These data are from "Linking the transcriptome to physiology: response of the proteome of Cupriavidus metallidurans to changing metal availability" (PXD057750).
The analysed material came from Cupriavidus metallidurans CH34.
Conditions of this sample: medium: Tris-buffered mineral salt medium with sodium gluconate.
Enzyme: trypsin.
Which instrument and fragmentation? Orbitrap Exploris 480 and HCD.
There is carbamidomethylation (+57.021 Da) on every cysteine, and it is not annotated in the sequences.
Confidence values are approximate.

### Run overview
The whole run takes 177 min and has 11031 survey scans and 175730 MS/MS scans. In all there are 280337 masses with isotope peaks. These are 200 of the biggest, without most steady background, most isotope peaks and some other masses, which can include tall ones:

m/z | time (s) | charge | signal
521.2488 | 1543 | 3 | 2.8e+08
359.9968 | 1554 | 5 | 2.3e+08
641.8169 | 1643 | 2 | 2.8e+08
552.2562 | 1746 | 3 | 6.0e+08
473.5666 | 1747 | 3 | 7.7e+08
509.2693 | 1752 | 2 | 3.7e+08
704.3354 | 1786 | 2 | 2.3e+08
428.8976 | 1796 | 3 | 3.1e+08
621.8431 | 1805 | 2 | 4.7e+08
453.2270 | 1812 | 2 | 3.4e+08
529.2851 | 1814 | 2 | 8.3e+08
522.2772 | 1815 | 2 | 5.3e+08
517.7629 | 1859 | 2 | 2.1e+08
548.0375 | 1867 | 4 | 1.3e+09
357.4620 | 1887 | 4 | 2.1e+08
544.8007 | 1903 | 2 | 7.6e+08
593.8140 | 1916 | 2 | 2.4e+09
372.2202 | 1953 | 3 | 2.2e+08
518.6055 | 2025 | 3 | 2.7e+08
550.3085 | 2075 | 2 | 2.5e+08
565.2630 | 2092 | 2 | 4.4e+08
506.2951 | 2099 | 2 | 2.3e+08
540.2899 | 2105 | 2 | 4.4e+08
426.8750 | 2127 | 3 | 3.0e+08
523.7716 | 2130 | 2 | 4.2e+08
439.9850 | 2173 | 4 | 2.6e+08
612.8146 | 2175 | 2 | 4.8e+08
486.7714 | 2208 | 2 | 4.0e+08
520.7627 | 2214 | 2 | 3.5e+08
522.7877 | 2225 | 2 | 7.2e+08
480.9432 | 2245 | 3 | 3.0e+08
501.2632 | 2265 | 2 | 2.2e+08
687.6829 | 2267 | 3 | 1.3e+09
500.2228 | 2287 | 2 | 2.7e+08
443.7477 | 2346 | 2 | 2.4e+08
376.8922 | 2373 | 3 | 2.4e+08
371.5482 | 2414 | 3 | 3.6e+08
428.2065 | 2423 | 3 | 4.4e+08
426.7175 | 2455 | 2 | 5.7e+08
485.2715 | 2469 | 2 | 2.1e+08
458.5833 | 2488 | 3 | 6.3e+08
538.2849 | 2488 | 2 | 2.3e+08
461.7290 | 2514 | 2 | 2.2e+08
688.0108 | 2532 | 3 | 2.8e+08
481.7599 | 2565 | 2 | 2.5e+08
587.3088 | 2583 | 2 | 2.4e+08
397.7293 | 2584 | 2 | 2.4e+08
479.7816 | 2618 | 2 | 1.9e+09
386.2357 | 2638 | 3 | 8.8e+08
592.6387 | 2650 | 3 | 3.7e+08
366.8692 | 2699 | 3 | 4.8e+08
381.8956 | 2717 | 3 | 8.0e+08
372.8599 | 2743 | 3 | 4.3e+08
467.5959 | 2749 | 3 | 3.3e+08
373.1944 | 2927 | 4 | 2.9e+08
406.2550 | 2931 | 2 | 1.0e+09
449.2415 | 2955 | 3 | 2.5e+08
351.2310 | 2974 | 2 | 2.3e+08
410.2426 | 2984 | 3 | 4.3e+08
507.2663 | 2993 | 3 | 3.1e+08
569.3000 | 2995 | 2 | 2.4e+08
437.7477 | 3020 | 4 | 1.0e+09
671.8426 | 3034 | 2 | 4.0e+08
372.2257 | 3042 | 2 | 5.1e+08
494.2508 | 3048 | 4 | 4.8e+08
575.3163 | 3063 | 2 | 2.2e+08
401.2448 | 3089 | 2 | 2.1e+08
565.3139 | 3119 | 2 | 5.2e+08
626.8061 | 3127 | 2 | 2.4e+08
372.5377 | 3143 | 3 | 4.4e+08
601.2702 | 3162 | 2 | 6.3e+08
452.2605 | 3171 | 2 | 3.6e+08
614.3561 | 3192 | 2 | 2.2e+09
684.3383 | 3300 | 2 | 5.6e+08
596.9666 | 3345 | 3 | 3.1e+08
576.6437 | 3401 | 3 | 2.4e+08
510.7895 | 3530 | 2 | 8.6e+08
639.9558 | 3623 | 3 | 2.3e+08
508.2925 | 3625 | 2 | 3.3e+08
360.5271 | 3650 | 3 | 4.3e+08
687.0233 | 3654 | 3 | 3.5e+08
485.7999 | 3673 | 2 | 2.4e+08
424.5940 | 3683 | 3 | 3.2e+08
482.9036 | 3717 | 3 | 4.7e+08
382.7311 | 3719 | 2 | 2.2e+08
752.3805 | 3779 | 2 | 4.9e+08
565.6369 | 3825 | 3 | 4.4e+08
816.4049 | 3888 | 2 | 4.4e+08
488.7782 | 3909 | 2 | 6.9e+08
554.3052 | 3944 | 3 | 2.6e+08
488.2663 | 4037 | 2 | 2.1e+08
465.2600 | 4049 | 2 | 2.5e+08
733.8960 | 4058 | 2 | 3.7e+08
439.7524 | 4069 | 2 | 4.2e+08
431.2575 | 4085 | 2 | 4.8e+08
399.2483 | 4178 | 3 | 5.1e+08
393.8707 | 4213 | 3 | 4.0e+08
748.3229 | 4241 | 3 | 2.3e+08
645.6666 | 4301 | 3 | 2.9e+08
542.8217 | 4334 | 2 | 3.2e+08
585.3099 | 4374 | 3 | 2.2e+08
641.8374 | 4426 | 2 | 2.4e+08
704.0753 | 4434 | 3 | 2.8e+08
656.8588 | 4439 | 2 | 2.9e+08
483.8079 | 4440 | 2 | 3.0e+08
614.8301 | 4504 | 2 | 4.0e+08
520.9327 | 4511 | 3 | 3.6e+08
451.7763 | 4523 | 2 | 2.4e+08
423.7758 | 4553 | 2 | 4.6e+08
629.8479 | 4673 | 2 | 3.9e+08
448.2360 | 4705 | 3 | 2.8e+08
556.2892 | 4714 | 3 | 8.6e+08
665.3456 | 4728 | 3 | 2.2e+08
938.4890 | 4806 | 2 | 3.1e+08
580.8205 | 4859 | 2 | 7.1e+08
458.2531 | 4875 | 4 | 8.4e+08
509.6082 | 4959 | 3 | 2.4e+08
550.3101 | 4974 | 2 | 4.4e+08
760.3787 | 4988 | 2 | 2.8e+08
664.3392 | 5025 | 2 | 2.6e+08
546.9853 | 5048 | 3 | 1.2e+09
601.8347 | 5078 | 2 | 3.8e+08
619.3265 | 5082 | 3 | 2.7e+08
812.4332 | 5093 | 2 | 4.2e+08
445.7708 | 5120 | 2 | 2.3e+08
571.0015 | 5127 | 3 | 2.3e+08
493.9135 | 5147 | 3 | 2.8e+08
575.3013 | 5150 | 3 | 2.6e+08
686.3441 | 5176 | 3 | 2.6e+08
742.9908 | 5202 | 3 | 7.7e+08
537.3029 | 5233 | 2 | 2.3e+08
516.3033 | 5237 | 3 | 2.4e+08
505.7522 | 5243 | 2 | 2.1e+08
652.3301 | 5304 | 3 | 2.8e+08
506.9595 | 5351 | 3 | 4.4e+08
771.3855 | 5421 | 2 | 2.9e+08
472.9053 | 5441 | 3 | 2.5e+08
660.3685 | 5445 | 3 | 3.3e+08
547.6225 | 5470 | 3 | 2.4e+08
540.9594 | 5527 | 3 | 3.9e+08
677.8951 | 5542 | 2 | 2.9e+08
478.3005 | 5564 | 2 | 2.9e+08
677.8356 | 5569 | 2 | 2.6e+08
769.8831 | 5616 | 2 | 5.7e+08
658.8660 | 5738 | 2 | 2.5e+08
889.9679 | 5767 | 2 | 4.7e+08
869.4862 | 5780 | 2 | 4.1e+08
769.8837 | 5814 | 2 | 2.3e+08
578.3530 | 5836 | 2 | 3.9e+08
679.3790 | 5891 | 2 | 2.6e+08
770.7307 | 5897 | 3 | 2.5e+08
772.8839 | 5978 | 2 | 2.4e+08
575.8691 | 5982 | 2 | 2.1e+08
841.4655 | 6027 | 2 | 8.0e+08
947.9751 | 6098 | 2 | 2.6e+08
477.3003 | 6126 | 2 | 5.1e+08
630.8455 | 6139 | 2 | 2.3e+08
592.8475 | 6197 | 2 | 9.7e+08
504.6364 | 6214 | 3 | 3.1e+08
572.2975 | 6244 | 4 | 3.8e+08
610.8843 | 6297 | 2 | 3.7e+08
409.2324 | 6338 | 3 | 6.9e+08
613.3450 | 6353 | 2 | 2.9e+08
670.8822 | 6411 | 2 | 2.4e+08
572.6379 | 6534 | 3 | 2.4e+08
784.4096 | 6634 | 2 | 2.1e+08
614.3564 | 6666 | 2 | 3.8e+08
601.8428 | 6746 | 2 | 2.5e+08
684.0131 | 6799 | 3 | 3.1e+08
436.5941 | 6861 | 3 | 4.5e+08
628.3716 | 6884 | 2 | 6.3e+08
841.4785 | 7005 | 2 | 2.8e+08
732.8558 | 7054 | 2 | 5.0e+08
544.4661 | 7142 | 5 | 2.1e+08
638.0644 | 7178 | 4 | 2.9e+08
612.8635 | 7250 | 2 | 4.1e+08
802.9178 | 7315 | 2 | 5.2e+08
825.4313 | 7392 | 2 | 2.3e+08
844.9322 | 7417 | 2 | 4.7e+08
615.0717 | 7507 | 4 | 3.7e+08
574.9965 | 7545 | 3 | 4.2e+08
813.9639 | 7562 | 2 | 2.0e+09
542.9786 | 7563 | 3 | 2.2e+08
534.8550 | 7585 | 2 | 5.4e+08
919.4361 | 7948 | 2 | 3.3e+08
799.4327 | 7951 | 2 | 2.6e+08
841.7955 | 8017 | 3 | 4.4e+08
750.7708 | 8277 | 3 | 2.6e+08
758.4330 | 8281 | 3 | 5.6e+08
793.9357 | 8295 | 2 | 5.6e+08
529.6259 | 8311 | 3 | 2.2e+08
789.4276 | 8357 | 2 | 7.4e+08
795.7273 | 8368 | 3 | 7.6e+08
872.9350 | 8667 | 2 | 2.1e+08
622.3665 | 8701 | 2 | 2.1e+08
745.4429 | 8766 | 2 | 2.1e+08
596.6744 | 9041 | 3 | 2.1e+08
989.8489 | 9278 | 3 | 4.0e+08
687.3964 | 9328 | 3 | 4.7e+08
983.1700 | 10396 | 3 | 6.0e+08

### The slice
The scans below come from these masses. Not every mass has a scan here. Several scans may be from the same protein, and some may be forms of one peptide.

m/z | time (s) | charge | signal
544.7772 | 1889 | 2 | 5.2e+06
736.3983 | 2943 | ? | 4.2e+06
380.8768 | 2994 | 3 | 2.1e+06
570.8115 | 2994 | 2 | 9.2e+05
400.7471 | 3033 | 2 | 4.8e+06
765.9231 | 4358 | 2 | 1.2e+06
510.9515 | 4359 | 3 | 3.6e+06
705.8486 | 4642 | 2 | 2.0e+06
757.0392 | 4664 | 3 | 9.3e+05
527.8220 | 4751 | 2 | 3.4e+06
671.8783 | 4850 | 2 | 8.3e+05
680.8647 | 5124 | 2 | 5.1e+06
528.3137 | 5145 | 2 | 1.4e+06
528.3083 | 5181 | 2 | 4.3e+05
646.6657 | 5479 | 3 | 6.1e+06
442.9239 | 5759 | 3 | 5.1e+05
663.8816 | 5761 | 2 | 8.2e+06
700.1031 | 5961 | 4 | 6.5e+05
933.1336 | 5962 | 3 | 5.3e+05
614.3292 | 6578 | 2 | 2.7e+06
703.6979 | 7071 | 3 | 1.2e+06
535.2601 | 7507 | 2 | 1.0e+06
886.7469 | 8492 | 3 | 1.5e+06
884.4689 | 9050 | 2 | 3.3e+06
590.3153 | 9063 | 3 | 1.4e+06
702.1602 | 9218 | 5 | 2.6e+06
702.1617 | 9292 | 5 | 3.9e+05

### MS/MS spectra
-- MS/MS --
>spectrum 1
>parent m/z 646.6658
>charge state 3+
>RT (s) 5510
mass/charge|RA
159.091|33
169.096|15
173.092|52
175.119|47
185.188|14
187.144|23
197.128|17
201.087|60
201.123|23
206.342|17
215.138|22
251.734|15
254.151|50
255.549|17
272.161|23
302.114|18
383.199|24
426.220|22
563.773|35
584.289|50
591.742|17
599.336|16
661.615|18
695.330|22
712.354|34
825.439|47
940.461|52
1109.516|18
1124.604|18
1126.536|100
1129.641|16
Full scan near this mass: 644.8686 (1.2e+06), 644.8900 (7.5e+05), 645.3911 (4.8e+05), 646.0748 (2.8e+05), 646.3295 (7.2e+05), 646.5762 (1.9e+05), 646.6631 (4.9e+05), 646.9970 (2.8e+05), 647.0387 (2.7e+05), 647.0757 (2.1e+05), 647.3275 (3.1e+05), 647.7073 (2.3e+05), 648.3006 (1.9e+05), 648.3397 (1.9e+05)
Possible peptides:
- EALQGTLVWDLQGTHNR | 99%
Marked peaks:
1126.536,y9
201.087,b2
940.461,y8
173.092,a2
254.151,int GTL-H2O
584.289,y5
175.119,y1
825.439,y7
563.773,y9++
712.354,y6
159.091,immonium W
187.144,int TL-CO
272.161,int GTL
426.220,y3
695.330,y6-NH3
215.138,int TL
1109.516,y9-NH3
302.114,int WD
197.128,int TL-H2O

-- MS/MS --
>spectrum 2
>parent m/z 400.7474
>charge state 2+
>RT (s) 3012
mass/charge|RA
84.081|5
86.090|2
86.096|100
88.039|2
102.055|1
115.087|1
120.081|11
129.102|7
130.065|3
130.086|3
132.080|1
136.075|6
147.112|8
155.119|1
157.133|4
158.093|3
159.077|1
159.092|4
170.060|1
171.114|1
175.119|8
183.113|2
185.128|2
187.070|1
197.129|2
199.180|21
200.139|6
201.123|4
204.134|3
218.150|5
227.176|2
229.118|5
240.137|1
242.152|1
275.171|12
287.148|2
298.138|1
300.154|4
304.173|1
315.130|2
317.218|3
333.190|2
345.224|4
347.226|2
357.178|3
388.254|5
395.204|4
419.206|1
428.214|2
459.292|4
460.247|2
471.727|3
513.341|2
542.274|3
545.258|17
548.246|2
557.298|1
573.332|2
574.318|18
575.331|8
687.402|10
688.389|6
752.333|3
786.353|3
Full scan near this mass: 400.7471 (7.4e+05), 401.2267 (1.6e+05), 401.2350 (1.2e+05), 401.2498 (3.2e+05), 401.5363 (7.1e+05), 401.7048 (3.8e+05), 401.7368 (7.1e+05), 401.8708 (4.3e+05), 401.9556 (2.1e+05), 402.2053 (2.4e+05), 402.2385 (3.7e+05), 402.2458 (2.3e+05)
Possible peptides:
- LLDALGAK | 99%
Marked peaks:
86.096,immonium L/I
199.180,a2
574.318,y6
275.171,y3
687.402,y7
147.112,y1
129.102,y1-H2O
200.139,y2-H2O
388.254,y4
229.118,int LD
84.081,immonium K-NH3
218.150,y2
157.133,int AL-CO
201.123,y2-NH3
459.292,y5
300.154,int LDA
130.086,y1-NH3
357.178,int DALG
88.039,immonium D
227.176,b2
185.128,int AL
171.114,int LG
187.070,int DA
557.298,y6-NH3
159.077,int DA-CO
242.152,int ALG

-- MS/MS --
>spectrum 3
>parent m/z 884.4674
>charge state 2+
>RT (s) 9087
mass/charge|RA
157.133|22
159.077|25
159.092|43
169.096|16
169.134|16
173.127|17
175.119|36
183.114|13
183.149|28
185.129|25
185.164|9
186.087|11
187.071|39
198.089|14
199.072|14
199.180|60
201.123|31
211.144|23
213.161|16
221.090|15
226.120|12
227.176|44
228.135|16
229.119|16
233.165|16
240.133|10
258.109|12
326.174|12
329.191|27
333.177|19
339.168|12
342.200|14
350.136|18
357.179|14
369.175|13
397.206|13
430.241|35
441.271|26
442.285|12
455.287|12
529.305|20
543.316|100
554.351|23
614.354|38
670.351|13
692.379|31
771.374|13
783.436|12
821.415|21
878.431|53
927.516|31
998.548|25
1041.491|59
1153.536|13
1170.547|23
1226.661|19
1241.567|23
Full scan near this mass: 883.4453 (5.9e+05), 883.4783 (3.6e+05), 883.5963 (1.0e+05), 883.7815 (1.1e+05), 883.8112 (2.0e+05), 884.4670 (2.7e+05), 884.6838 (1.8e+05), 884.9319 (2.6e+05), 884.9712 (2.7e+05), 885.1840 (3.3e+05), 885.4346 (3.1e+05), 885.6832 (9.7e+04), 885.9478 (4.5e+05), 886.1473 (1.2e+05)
Possible peptides:
- DALGWNLAEALAPLGEK | 99%
Marked peaks:
543.316,y5
1041.491,b10
159.092,immonium W
187.071,b2
614.354,y6
927.516,y9
998.548,y10
159.077,a2
333.177,y3
357.179,b4
397.206,int PLGE
339.168,b4-H2O

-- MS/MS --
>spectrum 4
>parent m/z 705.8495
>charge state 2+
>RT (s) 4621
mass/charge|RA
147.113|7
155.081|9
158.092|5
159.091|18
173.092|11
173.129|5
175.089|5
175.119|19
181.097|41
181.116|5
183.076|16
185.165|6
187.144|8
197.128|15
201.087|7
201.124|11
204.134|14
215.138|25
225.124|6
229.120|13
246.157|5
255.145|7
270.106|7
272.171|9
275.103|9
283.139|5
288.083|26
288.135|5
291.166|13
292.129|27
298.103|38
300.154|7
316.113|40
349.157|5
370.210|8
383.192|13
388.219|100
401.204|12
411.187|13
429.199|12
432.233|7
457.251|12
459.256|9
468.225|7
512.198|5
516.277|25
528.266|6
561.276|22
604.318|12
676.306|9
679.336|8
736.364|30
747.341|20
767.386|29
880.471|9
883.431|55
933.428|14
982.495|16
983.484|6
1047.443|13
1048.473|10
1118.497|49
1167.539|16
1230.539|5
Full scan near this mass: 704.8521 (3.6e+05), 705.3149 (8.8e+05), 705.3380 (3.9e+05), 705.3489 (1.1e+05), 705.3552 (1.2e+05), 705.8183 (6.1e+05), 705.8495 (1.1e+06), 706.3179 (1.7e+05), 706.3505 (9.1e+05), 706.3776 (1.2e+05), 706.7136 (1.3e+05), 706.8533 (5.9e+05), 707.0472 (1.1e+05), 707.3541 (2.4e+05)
Possible peptides:
- EADLVFGYGAPSGK | 99%
Marked peaks:
388.219,y4
883.431,y9
316.113,b3
298.103,b3-H2O
736.364,y8
516.277,y6
982.495,y10
183.076,b2-H2O
204.134,y2
291.166,y3
411.187,b4-H2O
229.120,int DL
401.204,a4
429.199,b4
173.092,a2
201.124,int DL-CO
459.256,y5
679.336,y7
370.210,y4-H2O
147.113,y1
201.087,b2
300.154,int ADL
528.266,b5
Further peaks fit a co-eluting peptide: YQANWADEWAR, charge 2, m/z 705.31; its peaks: y1 175.119, y2 246.157, b2 292.129, y3 432.233, y4 561.276, y5 676.306, y6 747.341, y9 1118.497

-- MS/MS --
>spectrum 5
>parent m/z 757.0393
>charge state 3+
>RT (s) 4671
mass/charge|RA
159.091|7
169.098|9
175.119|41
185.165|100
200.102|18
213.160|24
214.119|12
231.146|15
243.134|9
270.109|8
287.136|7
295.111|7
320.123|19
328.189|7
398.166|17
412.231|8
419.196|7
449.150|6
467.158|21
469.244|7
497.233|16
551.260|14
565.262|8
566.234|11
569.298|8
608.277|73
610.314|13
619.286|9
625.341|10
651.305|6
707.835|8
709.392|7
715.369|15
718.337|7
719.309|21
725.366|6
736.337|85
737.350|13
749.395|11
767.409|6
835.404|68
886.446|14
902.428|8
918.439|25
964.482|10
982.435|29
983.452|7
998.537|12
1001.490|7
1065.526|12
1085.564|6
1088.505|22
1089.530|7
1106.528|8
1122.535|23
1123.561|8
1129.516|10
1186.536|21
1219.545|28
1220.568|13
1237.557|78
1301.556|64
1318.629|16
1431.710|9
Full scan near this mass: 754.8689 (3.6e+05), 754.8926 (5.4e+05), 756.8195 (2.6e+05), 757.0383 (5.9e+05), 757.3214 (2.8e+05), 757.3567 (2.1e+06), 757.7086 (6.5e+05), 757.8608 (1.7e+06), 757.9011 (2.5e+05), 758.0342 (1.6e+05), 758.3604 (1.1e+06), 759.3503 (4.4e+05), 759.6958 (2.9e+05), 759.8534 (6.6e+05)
Possible peptides:
- AAAQPGDQVLVMSN(+0.98)GGFGGVHQK | 90%
Marked peaks:
1219.545,y12
1088.505,y11
1318.629,y13
886.446,y9
214.119,b3
625.341,y6
964.482,y19++
1431.710,y14
707.835,y14-NH3++
412.231,y3
1001.490,y10
651.305,y13-NH3++

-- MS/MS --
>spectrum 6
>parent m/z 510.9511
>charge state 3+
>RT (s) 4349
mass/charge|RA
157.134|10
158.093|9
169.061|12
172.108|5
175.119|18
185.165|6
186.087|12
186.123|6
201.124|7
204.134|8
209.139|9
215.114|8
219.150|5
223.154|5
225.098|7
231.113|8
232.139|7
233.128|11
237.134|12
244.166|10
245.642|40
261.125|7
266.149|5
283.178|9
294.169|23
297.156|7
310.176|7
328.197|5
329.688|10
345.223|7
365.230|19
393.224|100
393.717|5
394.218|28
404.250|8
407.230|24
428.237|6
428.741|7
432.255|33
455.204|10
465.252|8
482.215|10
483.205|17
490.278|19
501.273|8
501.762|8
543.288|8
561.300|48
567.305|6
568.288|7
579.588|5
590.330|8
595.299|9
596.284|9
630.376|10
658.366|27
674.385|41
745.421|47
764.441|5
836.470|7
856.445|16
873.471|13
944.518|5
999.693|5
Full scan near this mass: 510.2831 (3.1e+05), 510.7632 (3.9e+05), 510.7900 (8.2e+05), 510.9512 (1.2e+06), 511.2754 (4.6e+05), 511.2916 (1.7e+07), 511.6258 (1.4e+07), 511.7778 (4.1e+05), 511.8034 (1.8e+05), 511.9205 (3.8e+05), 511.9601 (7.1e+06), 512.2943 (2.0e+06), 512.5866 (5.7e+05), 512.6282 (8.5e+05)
Possible peptides:
- HVGVPPAQAIESLGR | 99%
Marked peaks:
393.224,b4
561.300,y5
745.421,y7
674.385,y6
245.642,b5++
432.255,y4
658.366,b7
294.169,b6++
365.230,a4
490.278,b5
175.119,y1
856.445,y8-NH3
873.471,y8
237.134,b2
329.688,b7++
630.376,a7
158.093,y1-NH3
209.139,a2
215.114,y2-NH3
543.288,y5-H2O
201.124,int SL
297.156,int PAQ
345.223,y3
232.139,y2
428.237,y8-H2O++
328.197,y3-NH3
944.518,y9
266.149,int PPA
393.717,b8++

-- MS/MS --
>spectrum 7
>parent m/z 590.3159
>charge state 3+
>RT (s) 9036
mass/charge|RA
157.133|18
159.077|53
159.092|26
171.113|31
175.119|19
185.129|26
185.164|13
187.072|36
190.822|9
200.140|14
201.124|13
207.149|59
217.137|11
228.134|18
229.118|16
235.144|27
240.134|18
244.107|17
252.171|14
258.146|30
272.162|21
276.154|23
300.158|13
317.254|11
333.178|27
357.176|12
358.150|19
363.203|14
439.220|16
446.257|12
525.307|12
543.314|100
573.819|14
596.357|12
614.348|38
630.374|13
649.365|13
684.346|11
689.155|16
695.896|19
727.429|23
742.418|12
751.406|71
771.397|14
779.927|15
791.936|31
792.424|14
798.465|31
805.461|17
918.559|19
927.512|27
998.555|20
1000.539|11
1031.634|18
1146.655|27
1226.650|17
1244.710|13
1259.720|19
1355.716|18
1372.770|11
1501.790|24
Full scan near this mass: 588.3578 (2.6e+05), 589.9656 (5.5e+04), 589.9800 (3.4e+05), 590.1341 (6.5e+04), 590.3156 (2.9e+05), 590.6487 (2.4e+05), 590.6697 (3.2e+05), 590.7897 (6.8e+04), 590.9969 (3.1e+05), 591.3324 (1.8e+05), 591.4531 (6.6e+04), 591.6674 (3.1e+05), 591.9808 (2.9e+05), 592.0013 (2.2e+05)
Possible peptides:
- DALGWNLAEALAPLGEK isolated at M+1 | 99%
Marked peaks:
543.314,y5
159.077,a2
614.348,y6
187.072,b2
798.465,y8
258.146,y2-H2O
333.178,y3
927.512,y9
159.092,immonium W
276.154,y2
727.429,y7
272.162,y5++
998.555,y10
358.150,int GWN
300.158,b3
357.176,b4
525.307,y5-H2O
446.257,y4

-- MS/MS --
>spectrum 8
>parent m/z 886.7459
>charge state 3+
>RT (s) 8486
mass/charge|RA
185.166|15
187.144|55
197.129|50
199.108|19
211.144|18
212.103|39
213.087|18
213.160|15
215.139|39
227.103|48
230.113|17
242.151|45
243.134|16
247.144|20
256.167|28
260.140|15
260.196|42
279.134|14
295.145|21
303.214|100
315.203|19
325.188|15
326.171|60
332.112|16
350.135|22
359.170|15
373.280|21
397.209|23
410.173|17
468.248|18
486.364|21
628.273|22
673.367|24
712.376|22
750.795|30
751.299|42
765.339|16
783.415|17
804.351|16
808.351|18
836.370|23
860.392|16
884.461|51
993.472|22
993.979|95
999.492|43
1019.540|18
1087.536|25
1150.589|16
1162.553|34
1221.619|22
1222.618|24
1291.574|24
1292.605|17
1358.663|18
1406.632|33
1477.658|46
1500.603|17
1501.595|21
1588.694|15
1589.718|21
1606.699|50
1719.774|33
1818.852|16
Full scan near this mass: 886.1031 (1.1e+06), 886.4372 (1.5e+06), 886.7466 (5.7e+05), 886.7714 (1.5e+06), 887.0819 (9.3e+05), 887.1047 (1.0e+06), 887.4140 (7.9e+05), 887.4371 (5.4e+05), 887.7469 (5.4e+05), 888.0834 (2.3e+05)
Possible peptides:
- LTESDFFVIEADEYDTAFFDKR | 99%
Marked peaks:
303.214,y2
326.171,b3-H2O
187.144,a2
884.461,y7
1606.699,y13
197.129,b2-H2O
1477.658,y12
999.492,y8
215.139,b2
1162.553,y9
1719.774,y14
1406.632,y11
350.135,int SDF
712.376,y5
410.173,int DFF
783.415,y6
1818.852,y15
860.392,y14++
1588.694,y13-H2O
Further peaks fit a co-eluting peptide: AAIQTWPEVAACHAMTGEMDLLLK, charge 3, m/z 886.10; its peaks: b3 256.167, y2 260.196, y3 373.280, y4 486.364, y9 1019.540, y10 1150.589, y11 1221.619

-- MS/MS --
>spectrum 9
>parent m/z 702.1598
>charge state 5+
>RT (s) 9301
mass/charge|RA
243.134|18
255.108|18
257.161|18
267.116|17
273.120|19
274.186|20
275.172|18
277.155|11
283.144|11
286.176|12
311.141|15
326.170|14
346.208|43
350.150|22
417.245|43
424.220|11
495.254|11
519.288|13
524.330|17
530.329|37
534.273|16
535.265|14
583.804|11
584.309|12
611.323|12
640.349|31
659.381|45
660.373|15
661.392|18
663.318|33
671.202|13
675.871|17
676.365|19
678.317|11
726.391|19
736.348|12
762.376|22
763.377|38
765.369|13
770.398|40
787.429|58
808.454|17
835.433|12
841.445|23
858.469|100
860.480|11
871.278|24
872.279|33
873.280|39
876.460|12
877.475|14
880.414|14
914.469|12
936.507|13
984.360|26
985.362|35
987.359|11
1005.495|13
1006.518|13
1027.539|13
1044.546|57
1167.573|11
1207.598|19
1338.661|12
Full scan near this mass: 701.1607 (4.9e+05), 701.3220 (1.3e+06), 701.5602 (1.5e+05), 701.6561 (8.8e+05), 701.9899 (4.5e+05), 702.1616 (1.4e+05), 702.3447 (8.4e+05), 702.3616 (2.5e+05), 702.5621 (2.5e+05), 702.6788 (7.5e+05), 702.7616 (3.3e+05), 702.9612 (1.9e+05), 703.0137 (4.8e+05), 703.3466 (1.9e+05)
Possible peptides:
- TAILNNLEYDHADIFPDLTAIETQFHHLVR | 90%
Marked peaks:
640.349,y10++
274.186,y2
726.391,y12++
661.392,y5
257.161,y2-NH3
524.330,y4
675.871,y11++
808.454,y6
519.288,y8++
936.507,y7
584.309,y9++ 13C
286.176,b3
583.804,y9++
Further peaks fit a co-eluting peptide: GSQFYLAMYWAQELAAQK, charge 3, m/z 702.34; its peaks: b3 273.120, y2 275.172, y3 346.208, y4 417.245, y5 530.329, y7 787.429, y8 858.469, y9 1044.546

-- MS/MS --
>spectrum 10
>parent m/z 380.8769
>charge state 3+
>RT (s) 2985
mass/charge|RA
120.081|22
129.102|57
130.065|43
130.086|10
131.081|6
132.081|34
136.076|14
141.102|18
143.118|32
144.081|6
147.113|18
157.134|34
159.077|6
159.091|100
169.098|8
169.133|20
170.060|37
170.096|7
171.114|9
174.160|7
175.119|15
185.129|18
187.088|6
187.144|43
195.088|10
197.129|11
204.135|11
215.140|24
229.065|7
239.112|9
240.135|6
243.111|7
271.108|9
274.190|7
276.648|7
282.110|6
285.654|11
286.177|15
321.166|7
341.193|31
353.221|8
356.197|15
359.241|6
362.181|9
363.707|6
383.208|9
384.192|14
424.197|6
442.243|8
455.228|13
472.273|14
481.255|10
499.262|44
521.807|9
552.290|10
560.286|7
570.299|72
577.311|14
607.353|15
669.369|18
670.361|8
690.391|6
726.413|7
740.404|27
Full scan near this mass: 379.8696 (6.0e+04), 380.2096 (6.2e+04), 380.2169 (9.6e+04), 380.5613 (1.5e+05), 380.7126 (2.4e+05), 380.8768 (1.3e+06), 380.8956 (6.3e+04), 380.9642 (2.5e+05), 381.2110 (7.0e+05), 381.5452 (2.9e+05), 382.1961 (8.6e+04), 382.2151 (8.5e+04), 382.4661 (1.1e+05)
Possible peptides:
- WTLAVAGTHGK | 99%
Marked peaks:
159.091,immonium W
570.299,y6
129.102,y1-H2O
499.262,y5
341.193,y3
740.404,y8
147.113,y1
669.369,y7
286.177,int TLA
204.135,y2
285.654,y6++
552.290,y6-H2O
481.255,y5-H2O
130.086,y1-NH3
383.208,b3-H2O
442.243,y4
276.648,y6-H2O++

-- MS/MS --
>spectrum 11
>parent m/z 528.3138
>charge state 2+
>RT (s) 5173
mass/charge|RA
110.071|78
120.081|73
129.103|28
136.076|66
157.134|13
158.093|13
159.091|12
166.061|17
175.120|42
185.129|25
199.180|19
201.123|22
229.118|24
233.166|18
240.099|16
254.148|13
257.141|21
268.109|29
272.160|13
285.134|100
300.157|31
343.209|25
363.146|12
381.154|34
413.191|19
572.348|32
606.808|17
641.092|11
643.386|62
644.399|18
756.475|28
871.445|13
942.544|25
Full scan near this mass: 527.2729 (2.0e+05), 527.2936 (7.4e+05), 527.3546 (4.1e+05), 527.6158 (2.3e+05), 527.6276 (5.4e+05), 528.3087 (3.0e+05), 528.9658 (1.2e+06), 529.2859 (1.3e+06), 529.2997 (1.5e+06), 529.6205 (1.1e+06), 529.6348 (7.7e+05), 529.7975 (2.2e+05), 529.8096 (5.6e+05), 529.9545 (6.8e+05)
Possible peptides:
- LN(+0.98)AIAAIAAAR | 99%
Marked peaks:
643.386,y7
175.120,y1
572.348,y6
300.157,b3
756.475,y8
942.544,y10
229.118,b2
201.123,a2
272.160,a3
158.093,y1-NH3

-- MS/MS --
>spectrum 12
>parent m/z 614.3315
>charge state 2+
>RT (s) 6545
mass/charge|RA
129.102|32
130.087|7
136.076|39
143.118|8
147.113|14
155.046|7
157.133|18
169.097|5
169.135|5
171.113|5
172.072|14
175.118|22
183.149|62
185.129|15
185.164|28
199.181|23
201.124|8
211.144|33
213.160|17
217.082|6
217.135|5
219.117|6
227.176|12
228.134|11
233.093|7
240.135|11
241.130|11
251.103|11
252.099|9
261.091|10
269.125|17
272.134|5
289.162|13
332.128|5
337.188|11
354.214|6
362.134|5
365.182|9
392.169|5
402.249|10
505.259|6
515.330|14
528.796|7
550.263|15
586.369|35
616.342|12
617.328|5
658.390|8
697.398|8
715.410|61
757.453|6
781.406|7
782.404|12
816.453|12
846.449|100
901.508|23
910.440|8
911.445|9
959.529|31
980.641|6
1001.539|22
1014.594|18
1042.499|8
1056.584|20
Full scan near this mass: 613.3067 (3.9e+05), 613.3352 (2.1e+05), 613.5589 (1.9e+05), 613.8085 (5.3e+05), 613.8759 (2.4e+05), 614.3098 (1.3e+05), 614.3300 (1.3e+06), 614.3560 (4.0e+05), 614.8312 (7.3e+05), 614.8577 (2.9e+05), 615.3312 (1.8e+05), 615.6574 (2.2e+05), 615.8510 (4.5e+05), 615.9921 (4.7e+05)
Possible peptides:
- GNPLMEAILNR | 99%
Marked peaks:
846.449,y7
715.410,y6
586.369,y5
959.529,y8
175.118,y1
1056.584,y9
269.125,b3
515.330,y4
172.072,b2
289.162,y2
241.130,a3
402.249,y3
365.182,b4-NH3
252.099,b3-NH3
697.398,y6-H2O
155.046,b2-NH3
528.796,y9++
272.134,y2-NH3
332.128,int MEA

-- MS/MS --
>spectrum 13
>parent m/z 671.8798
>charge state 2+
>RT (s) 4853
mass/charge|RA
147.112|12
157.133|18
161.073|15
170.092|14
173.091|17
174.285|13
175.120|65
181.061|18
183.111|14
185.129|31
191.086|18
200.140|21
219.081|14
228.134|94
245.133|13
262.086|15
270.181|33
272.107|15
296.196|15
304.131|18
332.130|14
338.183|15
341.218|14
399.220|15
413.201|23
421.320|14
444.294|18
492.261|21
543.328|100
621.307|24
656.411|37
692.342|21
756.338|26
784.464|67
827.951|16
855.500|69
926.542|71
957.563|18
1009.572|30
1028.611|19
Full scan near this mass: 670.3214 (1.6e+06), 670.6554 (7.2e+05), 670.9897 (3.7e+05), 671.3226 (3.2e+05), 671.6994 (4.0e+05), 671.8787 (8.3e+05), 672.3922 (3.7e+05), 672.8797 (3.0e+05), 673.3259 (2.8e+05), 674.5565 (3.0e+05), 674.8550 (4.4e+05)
Possible peptides:
- LGVM(+15.99)AAQLPASLR | 99%
Marked peaks:
543.328,y5
926.542,y9
855.500,y8
784.464,y7
175.120,y1
656.411,y6
270.181,b3
191.086,int M(+15.99)A-CO
304.131,int GVM(+15.99)
219.081,int M(+15.99)A

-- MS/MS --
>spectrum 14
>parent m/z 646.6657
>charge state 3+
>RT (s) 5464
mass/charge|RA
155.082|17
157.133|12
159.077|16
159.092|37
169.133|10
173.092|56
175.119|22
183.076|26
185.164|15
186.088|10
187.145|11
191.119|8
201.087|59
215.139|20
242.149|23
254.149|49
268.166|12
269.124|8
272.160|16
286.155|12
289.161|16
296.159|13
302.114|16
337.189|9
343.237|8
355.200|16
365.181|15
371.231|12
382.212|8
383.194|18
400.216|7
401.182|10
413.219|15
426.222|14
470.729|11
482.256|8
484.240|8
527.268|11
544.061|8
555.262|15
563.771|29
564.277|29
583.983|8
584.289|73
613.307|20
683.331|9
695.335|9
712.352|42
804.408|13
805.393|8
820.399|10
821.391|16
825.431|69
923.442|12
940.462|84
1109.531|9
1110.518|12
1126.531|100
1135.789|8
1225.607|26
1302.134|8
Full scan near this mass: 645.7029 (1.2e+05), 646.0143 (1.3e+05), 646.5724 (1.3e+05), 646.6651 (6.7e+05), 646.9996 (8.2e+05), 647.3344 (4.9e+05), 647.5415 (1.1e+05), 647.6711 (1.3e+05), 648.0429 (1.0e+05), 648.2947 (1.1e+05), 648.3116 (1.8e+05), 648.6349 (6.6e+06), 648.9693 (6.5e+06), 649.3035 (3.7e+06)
The same precursor as scan 1. Shared peaks include that scan's y1, y3, y5, y6, y7, y8, y9 and y9++.
Possible peptides:
- EALQGTLVWDLQGTHNR | 99%
Marked peaks:
1126.531,y9
940.462,y8
584.289,y5
825.431,y7
201.087,b2
173.092,a2
254.149,int GTL-H2O
712.352,y6
159.092,immonium W
564.277,y9++ 13C
563.771,y9++
183.076,b2-H2O
1225.607,y10
242.149,int LQ
175.119,y1
613.307,y10++
215.139,int TL
289.161,y2
159.077,int GT
302.114,int WD
272.160,int GTL
413.219,y7++
555.262,y9-NH3++
426.222,y3
804.408,y14-NH3++
296.159,b3-H2O
286.155,int VW
371.231,int GTLV
527.268,y4
470.729,y8++
187.145,int TL-CO
186.088,int QG
401.182,int VWD
400.216,int LQGT

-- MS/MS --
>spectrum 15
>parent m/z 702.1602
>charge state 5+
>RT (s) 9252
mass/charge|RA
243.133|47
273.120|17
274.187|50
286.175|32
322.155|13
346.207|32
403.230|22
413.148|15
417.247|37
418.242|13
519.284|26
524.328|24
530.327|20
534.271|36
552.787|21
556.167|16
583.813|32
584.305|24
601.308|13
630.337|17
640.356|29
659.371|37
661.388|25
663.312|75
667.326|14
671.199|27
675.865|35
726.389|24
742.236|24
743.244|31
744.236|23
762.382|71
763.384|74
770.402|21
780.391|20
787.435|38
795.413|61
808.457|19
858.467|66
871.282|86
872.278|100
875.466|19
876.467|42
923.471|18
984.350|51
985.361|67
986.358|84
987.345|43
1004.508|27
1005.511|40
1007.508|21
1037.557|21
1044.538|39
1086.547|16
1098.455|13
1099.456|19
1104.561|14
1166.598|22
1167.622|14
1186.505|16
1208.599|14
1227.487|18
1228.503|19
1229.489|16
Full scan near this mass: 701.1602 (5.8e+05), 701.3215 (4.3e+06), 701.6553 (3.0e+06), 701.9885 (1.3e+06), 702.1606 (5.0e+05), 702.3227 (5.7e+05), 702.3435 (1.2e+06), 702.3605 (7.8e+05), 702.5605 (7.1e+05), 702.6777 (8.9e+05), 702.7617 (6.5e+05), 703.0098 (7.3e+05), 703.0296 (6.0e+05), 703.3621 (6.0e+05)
The same precursor as scan 9. The peaks in common include that scan's b3, y2, y4, y5, y6, y8++, y11++ and y12++.
Possible peptides:
- TAILNNLEYDHADIFPDLTAIETQFHHLVR | 90%
Marked peaks:
274.187,y2
675.865,y11++
286.175,b3
519.284,y8++
661.388,y5
524.328,y4
726.389,y12++
1166.598,y9
1037.557,y8
808.457,y6

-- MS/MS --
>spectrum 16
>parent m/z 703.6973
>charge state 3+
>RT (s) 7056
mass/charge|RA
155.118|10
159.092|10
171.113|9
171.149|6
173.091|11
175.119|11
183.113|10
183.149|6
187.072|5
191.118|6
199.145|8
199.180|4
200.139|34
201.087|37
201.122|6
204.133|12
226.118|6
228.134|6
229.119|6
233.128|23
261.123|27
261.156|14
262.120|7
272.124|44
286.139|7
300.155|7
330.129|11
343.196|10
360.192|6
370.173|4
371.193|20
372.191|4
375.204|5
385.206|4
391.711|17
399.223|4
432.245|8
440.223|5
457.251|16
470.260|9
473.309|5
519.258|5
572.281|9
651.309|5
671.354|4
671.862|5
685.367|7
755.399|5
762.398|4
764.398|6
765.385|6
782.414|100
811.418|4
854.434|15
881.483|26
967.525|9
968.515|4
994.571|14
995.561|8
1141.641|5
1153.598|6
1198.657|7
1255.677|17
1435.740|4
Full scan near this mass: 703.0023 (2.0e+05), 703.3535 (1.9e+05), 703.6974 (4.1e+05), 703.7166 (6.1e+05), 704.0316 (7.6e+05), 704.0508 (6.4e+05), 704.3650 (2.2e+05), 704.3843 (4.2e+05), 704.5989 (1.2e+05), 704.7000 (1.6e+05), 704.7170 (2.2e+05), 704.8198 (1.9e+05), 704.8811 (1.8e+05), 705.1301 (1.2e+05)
Possible peptides:
- NLPYVSGPQWLGEHVLN(+0.98)GK | 85%
- none of these | 15%
Marked peaks:
200.139,a2
854.434,y8
204.133,y2
159.092,immonium W
967.525,y9
432.245,y4
1153.598,y10
228.134,b2
811.418,y15++
1435.740,y13

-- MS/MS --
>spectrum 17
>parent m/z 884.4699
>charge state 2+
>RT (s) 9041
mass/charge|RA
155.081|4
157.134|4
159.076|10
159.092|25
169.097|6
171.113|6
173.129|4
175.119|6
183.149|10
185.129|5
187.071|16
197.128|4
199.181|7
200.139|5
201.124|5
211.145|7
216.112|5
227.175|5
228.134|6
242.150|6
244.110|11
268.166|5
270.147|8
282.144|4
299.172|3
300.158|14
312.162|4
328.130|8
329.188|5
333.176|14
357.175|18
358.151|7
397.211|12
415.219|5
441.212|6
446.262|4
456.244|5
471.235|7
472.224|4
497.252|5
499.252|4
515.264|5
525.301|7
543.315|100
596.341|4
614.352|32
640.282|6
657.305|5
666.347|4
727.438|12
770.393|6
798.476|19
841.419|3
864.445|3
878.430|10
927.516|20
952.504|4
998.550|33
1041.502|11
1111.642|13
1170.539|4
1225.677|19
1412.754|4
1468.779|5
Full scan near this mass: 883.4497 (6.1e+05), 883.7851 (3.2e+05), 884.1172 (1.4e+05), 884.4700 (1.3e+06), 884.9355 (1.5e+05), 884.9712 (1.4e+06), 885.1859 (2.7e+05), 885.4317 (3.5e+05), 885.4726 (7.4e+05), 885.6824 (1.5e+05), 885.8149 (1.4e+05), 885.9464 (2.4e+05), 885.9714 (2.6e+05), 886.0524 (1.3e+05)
The same precursor as scan 3. The peaks in common include scan 3's b2, b4, b10, y3, y5, y6, y9 and y10.
Possible peptides:
- DALGWNLAEALAPLGEK | 99%
Marked peaks:
543.315,y5
998.550,y10
614.352,y6
159.092,immonium W
927.516,y9
1225.677,y12
798.476,y8
357.175,b4
187.071,b2
300.158,b3
333.176,y3
1111.642,y11
727.438,y7
397.211,int PLGE
244.110,int GW
1041.502,b10
159.076,a2
183.149,int PL-CO
471.235,int LGWN
525.301,y5-H2O
211.145,int PL
358.151,int GWN
228.134,int NL
770.393,b7
171.113,int LG
640.282,b6-NH3
242.150,int ALG
169.097,int AP
1468.779,y14
185.129,int AL
268.166,int PLG
200.139,int NL-CO
657.305,b6
216.112,int GW-CO
446.262,y4
157.134,int AL-CO
282.144,b3-H2O
596.341,y6-H2O
299.172,int NLA
841.419,b8

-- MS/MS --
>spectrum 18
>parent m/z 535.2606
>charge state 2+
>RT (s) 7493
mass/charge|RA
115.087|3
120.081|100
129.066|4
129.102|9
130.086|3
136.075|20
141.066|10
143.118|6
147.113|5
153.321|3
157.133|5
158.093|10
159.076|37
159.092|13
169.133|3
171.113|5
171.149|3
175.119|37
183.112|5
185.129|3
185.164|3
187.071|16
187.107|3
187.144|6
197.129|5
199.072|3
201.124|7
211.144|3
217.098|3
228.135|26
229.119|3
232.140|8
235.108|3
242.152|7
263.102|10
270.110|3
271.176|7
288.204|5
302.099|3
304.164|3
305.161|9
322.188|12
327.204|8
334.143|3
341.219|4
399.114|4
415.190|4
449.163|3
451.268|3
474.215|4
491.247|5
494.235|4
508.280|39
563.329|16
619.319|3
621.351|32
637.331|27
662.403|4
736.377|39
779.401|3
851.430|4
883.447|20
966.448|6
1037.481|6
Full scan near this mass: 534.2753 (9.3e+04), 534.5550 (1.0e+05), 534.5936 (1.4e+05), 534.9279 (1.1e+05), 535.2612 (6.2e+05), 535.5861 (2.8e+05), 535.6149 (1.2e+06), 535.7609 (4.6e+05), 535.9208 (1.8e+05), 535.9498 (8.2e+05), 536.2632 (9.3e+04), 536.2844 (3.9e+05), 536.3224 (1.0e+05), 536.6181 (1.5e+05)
Possible peptides:
- DAFDIWFR | 70%
- none of these | 30%
Marked peaks:
120.081,immonium F
736.377,y5
159.076,a2
175.119,y1
621.351,y4
883.447,y6
187.071,b2
159.092,immonium W
322.188,y2
158.093,y1-NH3
263.102,int FD
305.161,y2-NH3
201.124,int DI-CO
229.119,int DI
449.163,b4
235.108,int FD-CO
334.143,b3

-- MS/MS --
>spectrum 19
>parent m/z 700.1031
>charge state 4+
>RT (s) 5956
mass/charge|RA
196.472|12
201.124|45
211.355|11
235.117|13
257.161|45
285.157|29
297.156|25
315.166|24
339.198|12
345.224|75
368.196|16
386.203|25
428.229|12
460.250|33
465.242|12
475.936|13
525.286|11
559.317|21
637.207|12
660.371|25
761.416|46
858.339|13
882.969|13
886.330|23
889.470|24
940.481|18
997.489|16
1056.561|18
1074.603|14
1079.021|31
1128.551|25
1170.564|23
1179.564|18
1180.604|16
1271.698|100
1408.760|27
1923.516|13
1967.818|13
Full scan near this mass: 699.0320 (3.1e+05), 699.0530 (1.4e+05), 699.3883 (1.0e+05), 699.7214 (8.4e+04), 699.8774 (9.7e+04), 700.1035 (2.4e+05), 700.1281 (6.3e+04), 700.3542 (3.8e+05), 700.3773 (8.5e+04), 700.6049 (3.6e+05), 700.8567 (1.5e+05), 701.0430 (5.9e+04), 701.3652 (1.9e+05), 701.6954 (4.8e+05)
Possible peptides:
- GVAGGVTVYDDFAHHPTAIQTTVDGLR | 90%
Marked peaks:
1271.698,y12
345.224,y3
761.416,y7
201.124,int VT
257.161,a4
460.250,y4
1079.021,y19++
285.157,b4
1408.760,y13
660.371,y6
1128.551,y20++
889.470,y8
315.166,int GGVT
1170.564,y21-NH3++
559.317,y5
1056.561,y10-NH3
997.489,y18++
235.117,int HP

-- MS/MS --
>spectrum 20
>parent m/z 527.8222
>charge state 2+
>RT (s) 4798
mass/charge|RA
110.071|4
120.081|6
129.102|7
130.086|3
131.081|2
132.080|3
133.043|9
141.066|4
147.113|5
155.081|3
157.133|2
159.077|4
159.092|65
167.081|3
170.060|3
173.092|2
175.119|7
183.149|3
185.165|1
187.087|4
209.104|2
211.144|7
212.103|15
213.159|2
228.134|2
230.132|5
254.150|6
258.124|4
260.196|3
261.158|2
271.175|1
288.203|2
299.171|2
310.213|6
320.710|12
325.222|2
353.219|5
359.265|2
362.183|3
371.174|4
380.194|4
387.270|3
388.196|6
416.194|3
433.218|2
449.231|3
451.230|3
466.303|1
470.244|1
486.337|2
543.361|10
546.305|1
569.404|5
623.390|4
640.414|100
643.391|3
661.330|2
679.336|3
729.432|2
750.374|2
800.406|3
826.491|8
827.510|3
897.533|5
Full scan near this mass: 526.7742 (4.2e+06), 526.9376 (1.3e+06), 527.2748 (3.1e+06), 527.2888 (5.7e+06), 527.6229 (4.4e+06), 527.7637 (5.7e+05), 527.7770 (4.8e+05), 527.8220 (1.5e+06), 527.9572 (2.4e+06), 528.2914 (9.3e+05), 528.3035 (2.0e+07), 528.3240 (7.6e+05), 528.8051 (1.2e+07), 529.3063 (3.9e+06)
Relative to scan 11, the neutral mass is about 0.98 Da lighter. Recurring here: scan 11's y1 and y7. Shifted by that mass: scan 11's b2 to 228.134, b3 to 299.171.
Possible peptides:
- LNAIAAIAAAR | 90%
Marked peaks:
175.119,y1
643.391,y7
827.510,y9
228.134,b2
299.171,b3
271.175,a3
Further peaks fit a co-eluting peptide: ASAWPGVVIR, charge 2, m/z 528.30; its peaks: b2 159.077, y2 288.203, y3 387.270, b4 416.194, y4 486.337, y5 543.361, y6 640.414, y7 826.491, y8 897.533

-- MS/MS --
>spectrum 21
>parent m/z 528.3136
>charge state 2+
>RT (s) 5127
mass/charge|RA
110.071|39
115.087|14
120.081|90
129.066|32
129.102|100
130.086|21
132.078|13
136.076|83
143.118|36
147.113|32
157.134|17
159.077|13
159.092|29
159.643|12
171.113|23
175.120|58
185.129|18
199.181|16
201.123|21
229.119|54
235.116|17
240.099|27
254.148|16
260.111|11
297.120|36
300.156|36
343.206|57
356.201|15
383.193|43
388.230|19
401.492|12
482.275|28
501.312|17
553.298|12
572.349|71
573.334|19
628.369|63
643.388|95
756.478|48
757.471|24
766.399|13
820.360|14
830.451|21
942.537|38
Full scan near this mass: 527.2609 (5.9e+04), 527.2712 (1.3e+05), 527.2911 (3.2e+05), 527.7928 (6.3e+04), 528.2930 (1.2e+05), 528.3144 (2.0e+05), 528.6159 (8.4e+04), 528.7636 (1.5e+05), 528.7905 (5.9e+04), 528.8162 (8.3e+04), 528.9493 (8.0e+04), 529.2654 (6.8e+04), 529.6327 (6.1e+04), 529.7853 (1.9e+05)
Same precursor as scan 11. Shared peaks include scan 11's b2, b3, y1, y6, y7, y8 and y10.
Possible peptides:
- LN(+0.98)AIAAIAAAR | 99%
Marked peaks:
643.388,y7
572.349,y6
175.120,y1
229.119,b2
756.478,y8
942.537,y10
300.156,b3
201.123,a2
388.230,y4
501.312,y5

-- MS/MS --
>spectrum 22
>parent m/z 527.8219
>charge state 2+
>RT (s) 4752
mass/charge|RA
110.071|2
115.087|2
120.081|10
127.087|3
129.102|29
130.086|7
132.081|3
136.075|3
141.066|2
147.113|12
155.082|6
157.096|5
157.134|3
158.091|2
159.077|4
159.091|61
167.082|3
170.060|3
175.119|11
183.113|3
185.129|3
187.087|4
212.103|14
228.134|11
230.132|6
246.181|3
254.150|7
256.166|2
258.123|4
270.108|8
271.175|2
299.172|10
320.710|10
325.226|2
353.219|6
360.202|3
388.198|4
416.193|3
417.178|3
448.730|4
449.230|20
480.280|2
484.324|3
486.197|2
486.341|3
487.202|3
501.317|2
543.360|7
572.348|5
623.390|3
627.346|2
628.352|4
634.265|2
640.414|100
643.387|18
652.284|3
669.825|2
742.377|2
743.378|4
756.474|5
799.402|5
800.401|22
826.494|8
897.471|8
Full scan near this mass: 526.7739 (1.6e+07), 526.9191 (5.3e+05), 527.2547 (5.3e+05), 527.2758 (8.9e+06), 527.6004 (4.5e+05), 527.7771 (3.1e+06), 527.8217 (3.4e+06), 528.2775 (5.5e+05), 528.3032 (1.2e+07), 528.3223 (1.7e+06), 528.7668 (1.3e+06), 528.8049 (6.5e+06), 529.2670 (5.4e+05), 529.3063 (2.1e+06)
The same precursor as scan 20. Recurring here: scan 20's b2, b3, y1 and y7.
Possible peptides:
- LNAIAAIAAAR | 90%
Marked peaks:
643.387,y7
175.119,y1
228.134,b2
299.172,b3
756.474,y8
572.348,y6
158.091,y1-NH3
501.317,y5
271.175,a3
Further peaks fit a co-eluting peptide: GVPGDFSFVK, charge 2, m/z 526.77; its peaks: y1 147.113, b2 157.096, y2 246.181, b3 254.150, y4 480.280, y5 627.346, y6 742.377, y7 799.402

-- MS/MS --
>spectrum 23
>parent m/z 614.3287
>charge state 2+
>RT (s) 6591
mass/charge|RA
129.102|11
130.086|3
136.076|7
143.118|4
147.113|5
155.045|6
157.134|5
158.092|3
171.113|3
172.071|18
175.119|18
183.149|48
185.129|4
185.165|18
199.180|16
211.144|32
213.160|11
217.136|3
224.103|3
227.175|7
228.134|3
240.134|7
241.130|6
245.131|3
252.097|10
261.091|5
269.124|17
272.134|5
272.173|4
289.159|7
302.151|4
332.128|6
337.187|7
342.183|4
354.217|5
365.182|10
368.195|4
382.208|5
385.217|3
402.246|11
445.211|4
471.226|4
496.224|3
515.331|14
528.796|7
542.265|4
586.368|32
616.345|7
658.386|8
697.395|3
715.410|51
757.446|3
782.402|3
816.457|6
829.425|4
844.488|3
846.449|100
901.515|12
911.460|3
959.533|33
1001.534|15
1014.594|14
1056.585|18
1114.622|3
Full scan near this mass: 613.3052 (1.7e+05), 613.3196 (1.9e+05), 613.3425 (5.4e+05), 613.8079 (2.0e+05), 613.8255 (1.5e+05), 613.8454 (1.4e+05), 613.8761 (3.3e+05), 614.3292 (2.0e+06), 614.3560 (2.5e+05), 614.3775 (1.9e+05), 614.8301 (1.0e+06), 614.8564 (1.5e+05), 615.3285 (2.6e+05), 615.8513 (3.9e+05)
The same precursor as scan 12. Recurring here: that scan's y3, y4, y5, y6, y7, y8, y9 and y9++.
Possible peptides:
- GNPLMEAILNR | 99%
Marked peaks:
846.449,y7
715.410,y6
183.149,int PL-CO
959.533,y8
586.368,y5
211.144,int PL
1056.585,y9
172.071,b2
175.119,y1
269.124,b3
199.180,int IL-CO
515.331,y4
402.246,y3
365.182,b4-NH3
252.097,b3-NH3
528.796,y9++
227.175,int IL
289.159,y2
241.130,a3
332.128,int MEA
155.045,b2-NH3
261.091,int ME
382.208,b4
272.134,y2-NH3
157.134,int AI-CO
542.265,int PLMEA
185.129,int AI
342.183,int PLM
829.425,y7-NH3
471.226,int PLME
445.211,int LMEA
697.395,y6-H2O
158.092,y1-NH3
496.224,b5-NH3
217.136,int LM-CO
245.131,int LM
385.217,y3-NH3
228.134,int LN

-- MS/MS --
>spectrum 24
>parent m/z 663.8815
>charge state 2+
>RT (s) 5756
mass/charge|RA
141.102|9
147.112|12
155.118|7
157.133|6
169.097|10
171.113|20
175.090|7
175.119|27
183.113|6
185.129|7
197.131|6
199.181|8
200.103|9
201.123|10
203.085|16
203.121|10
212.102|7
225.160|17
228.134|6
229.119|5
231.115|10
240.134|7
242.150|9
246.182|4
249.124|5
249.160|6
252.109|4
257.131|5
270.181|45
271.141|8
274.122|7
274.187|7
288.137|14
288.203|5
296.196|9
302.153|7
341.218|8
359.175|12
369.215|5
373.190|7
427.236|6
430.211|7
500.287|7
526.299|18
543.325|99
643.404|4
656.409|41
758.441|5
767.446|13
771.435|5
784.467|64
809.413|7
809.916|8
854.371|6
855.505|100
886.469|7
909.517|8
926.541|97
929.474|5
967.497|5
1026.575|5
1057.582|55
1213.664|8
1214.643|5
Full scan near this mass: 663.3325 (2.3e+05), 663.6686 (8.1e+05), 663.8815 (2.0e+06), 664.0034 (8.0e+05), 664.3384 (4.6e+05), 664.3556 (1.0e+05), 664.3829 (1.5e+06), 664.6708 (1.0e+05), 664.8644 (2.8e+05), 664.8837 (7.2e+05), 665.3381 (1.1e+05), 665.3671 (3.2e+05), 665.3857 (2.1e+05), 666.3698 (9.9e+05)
Compared with scan 13, the neutral mass is about 16.00 Da lighter. Recurring here: scan 13's b3, y1, y5, y6, y7, y8 and y9.
Possible peptides:
- LGVMAAQLPASLR | 99%
Marked peaks:
855.505,y8
543.325,y5
926.541,y9
784.467,y7
1057.582,y10
270.181,b3
656.409,y6
175.119,y1
171.113,b2
526.299,y5-NH3
203.085,int MA
288.137,int GVM
767.446,y7-NH3
359.175,int GVMA
201.123,int SL
169.097,int PA
203.121,int VM-CO
231.115,int VM
141.102,int PA-CO
200.103,int AQ
242.150,int QL
909.517,y9-NH3
1213.664,y12
271.141,int AAQ
274.122,int MAA
175.090,int MA-CO
302.153,int VMA
373.190,int VMAA
183.113,int SL-H2O
288.203,y2
369.215,int LPAS

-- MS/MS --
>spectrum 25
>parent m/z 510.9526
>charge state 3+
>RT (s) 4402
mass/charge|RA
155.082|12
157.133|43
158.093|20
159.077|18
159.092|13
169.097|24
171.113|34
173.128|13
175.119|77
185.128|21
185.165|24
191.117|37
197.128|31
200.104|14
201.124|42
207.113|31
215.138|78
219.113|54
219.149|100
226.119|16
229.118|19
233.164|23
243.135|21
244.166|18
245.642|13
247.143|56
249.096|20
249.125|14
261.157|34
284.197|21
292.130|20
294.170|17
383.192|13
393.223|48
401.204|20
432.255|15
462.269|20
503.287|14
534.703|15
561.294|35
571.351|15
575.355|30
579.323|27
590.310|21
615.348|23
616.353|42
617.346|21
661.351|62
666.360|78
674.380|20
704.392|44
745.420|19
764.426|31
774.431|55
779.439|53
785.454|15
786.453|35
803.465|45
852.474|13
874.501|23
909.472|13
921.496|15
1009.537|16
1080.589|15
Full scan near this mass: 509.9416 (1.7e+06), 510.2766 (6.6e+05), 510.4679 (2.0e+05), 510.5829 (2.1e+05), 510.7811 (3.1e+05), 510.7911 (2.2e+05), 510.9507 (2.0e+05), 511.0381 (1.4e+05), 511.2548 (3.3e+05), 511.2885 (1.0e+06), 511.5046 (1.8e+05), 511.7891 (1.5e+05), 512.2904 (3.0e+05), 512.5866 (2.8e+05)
Same precursor as scan 6. Shared peaks include that scan's b4, b5++, b6++, y1, y4, y5, y6 and y7.
Possible peptides:
- HVGVPPAQAIESLGR | 90%
Marked peaks:
175.119,y1
393.223,b4
561.294,y5
158.093,y1-NH3
674.380,y6
745.420,y7
294.170,b6++
432.255,y4
245.642,b5++

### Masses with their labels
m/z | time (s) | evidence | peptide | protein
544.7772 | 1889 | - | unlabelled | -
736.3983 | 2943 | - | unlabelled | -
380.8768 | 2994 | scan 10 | WTLAVAGTHGK | mpl
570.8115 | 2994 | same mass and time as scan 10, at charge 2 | WTLAVAGTHGK | mpl
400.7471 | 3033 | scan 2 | LLDALGAK | mpl
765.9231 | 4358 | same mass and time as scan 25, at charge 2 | HVGVPPAQAIESLGR | mpl
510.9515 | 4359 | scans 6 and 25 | HVGVPPAQAIESLGR | mpl
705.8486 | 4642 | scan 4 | EADLVFGYGAPSGK | mpl
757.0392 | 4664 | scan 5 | AAAQPGDQVLVMSN(+0.98)GGFGGVHQK | mpl
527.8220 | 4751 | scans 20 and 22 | LNAIAAIAAAR | mpl
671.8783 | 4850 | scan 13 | LGVM(+15.99)AAQLPASLR | mpl
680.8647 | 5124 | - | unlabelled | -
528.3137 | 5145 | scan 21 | LN(+0.98)AIAAIAAAR | mpl
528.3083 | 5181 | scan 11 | LN(+0.98)AIAAIAAAR | mpl
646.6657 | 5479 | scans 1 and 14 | EALQGTLVWDLQGTHNR | mpl
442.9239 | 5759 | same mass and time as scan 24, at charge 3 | LGVMAAQLPASLR | mpl
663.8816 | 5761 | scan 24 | LGVMAAQLPASLR | mpl
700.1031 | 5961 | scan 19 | GVAGGVTVYDDFAHHPTAIQTTVDGLR | mpl
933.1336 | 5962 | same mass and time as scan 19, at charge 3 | GVAGGVTVYDDFAHHPTAIQTTVDGLR | mpl
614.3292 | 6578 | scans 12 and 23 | GNPLMEAILNR | mpl
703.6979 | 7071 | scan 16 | NLPYVSGPQWLGEHVLN(+0.98)GK | mpl
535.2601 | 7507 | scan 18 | DAFDIWFR (uncertain) | mpl, if the peptide is right
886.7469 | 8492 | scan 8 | LTESDFFVIEADEYDTAFFDKR | mpl
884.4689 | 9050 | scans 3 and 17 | DALGWNLAEALAPLGEK | mpl
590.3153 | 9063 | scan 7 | DALGWNLAEALAPLGEK isolated at M+1 | mpl
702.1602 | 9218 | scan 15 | TAILNNLEYDHADIFPDLTAIETQFHHLVR | mpl
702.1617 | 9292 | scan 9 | TAILNNLEYDHADIFPDLTAIETQFHHLVR | mpl

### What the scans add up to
- Scans 1, 2, 3, 4, 5, 6, 7, 8, 9, 10, 11, 12, 13, 14, 15, 16, 17, 19, 20, 21, 22, 23, 24 and 25: 14 peptides of UDP-N-acetylmuramate--L-alanyl-gamma-D-glutamyl-meso-2,6-diaminoheptandioate ligase (mpl, Q1LIU4). These scans cover residues 92-132, 167-188, 198-227, 286-328, 340-366, 387-430 and 446-476 of its 477 residues. Scan 18 may belong here too.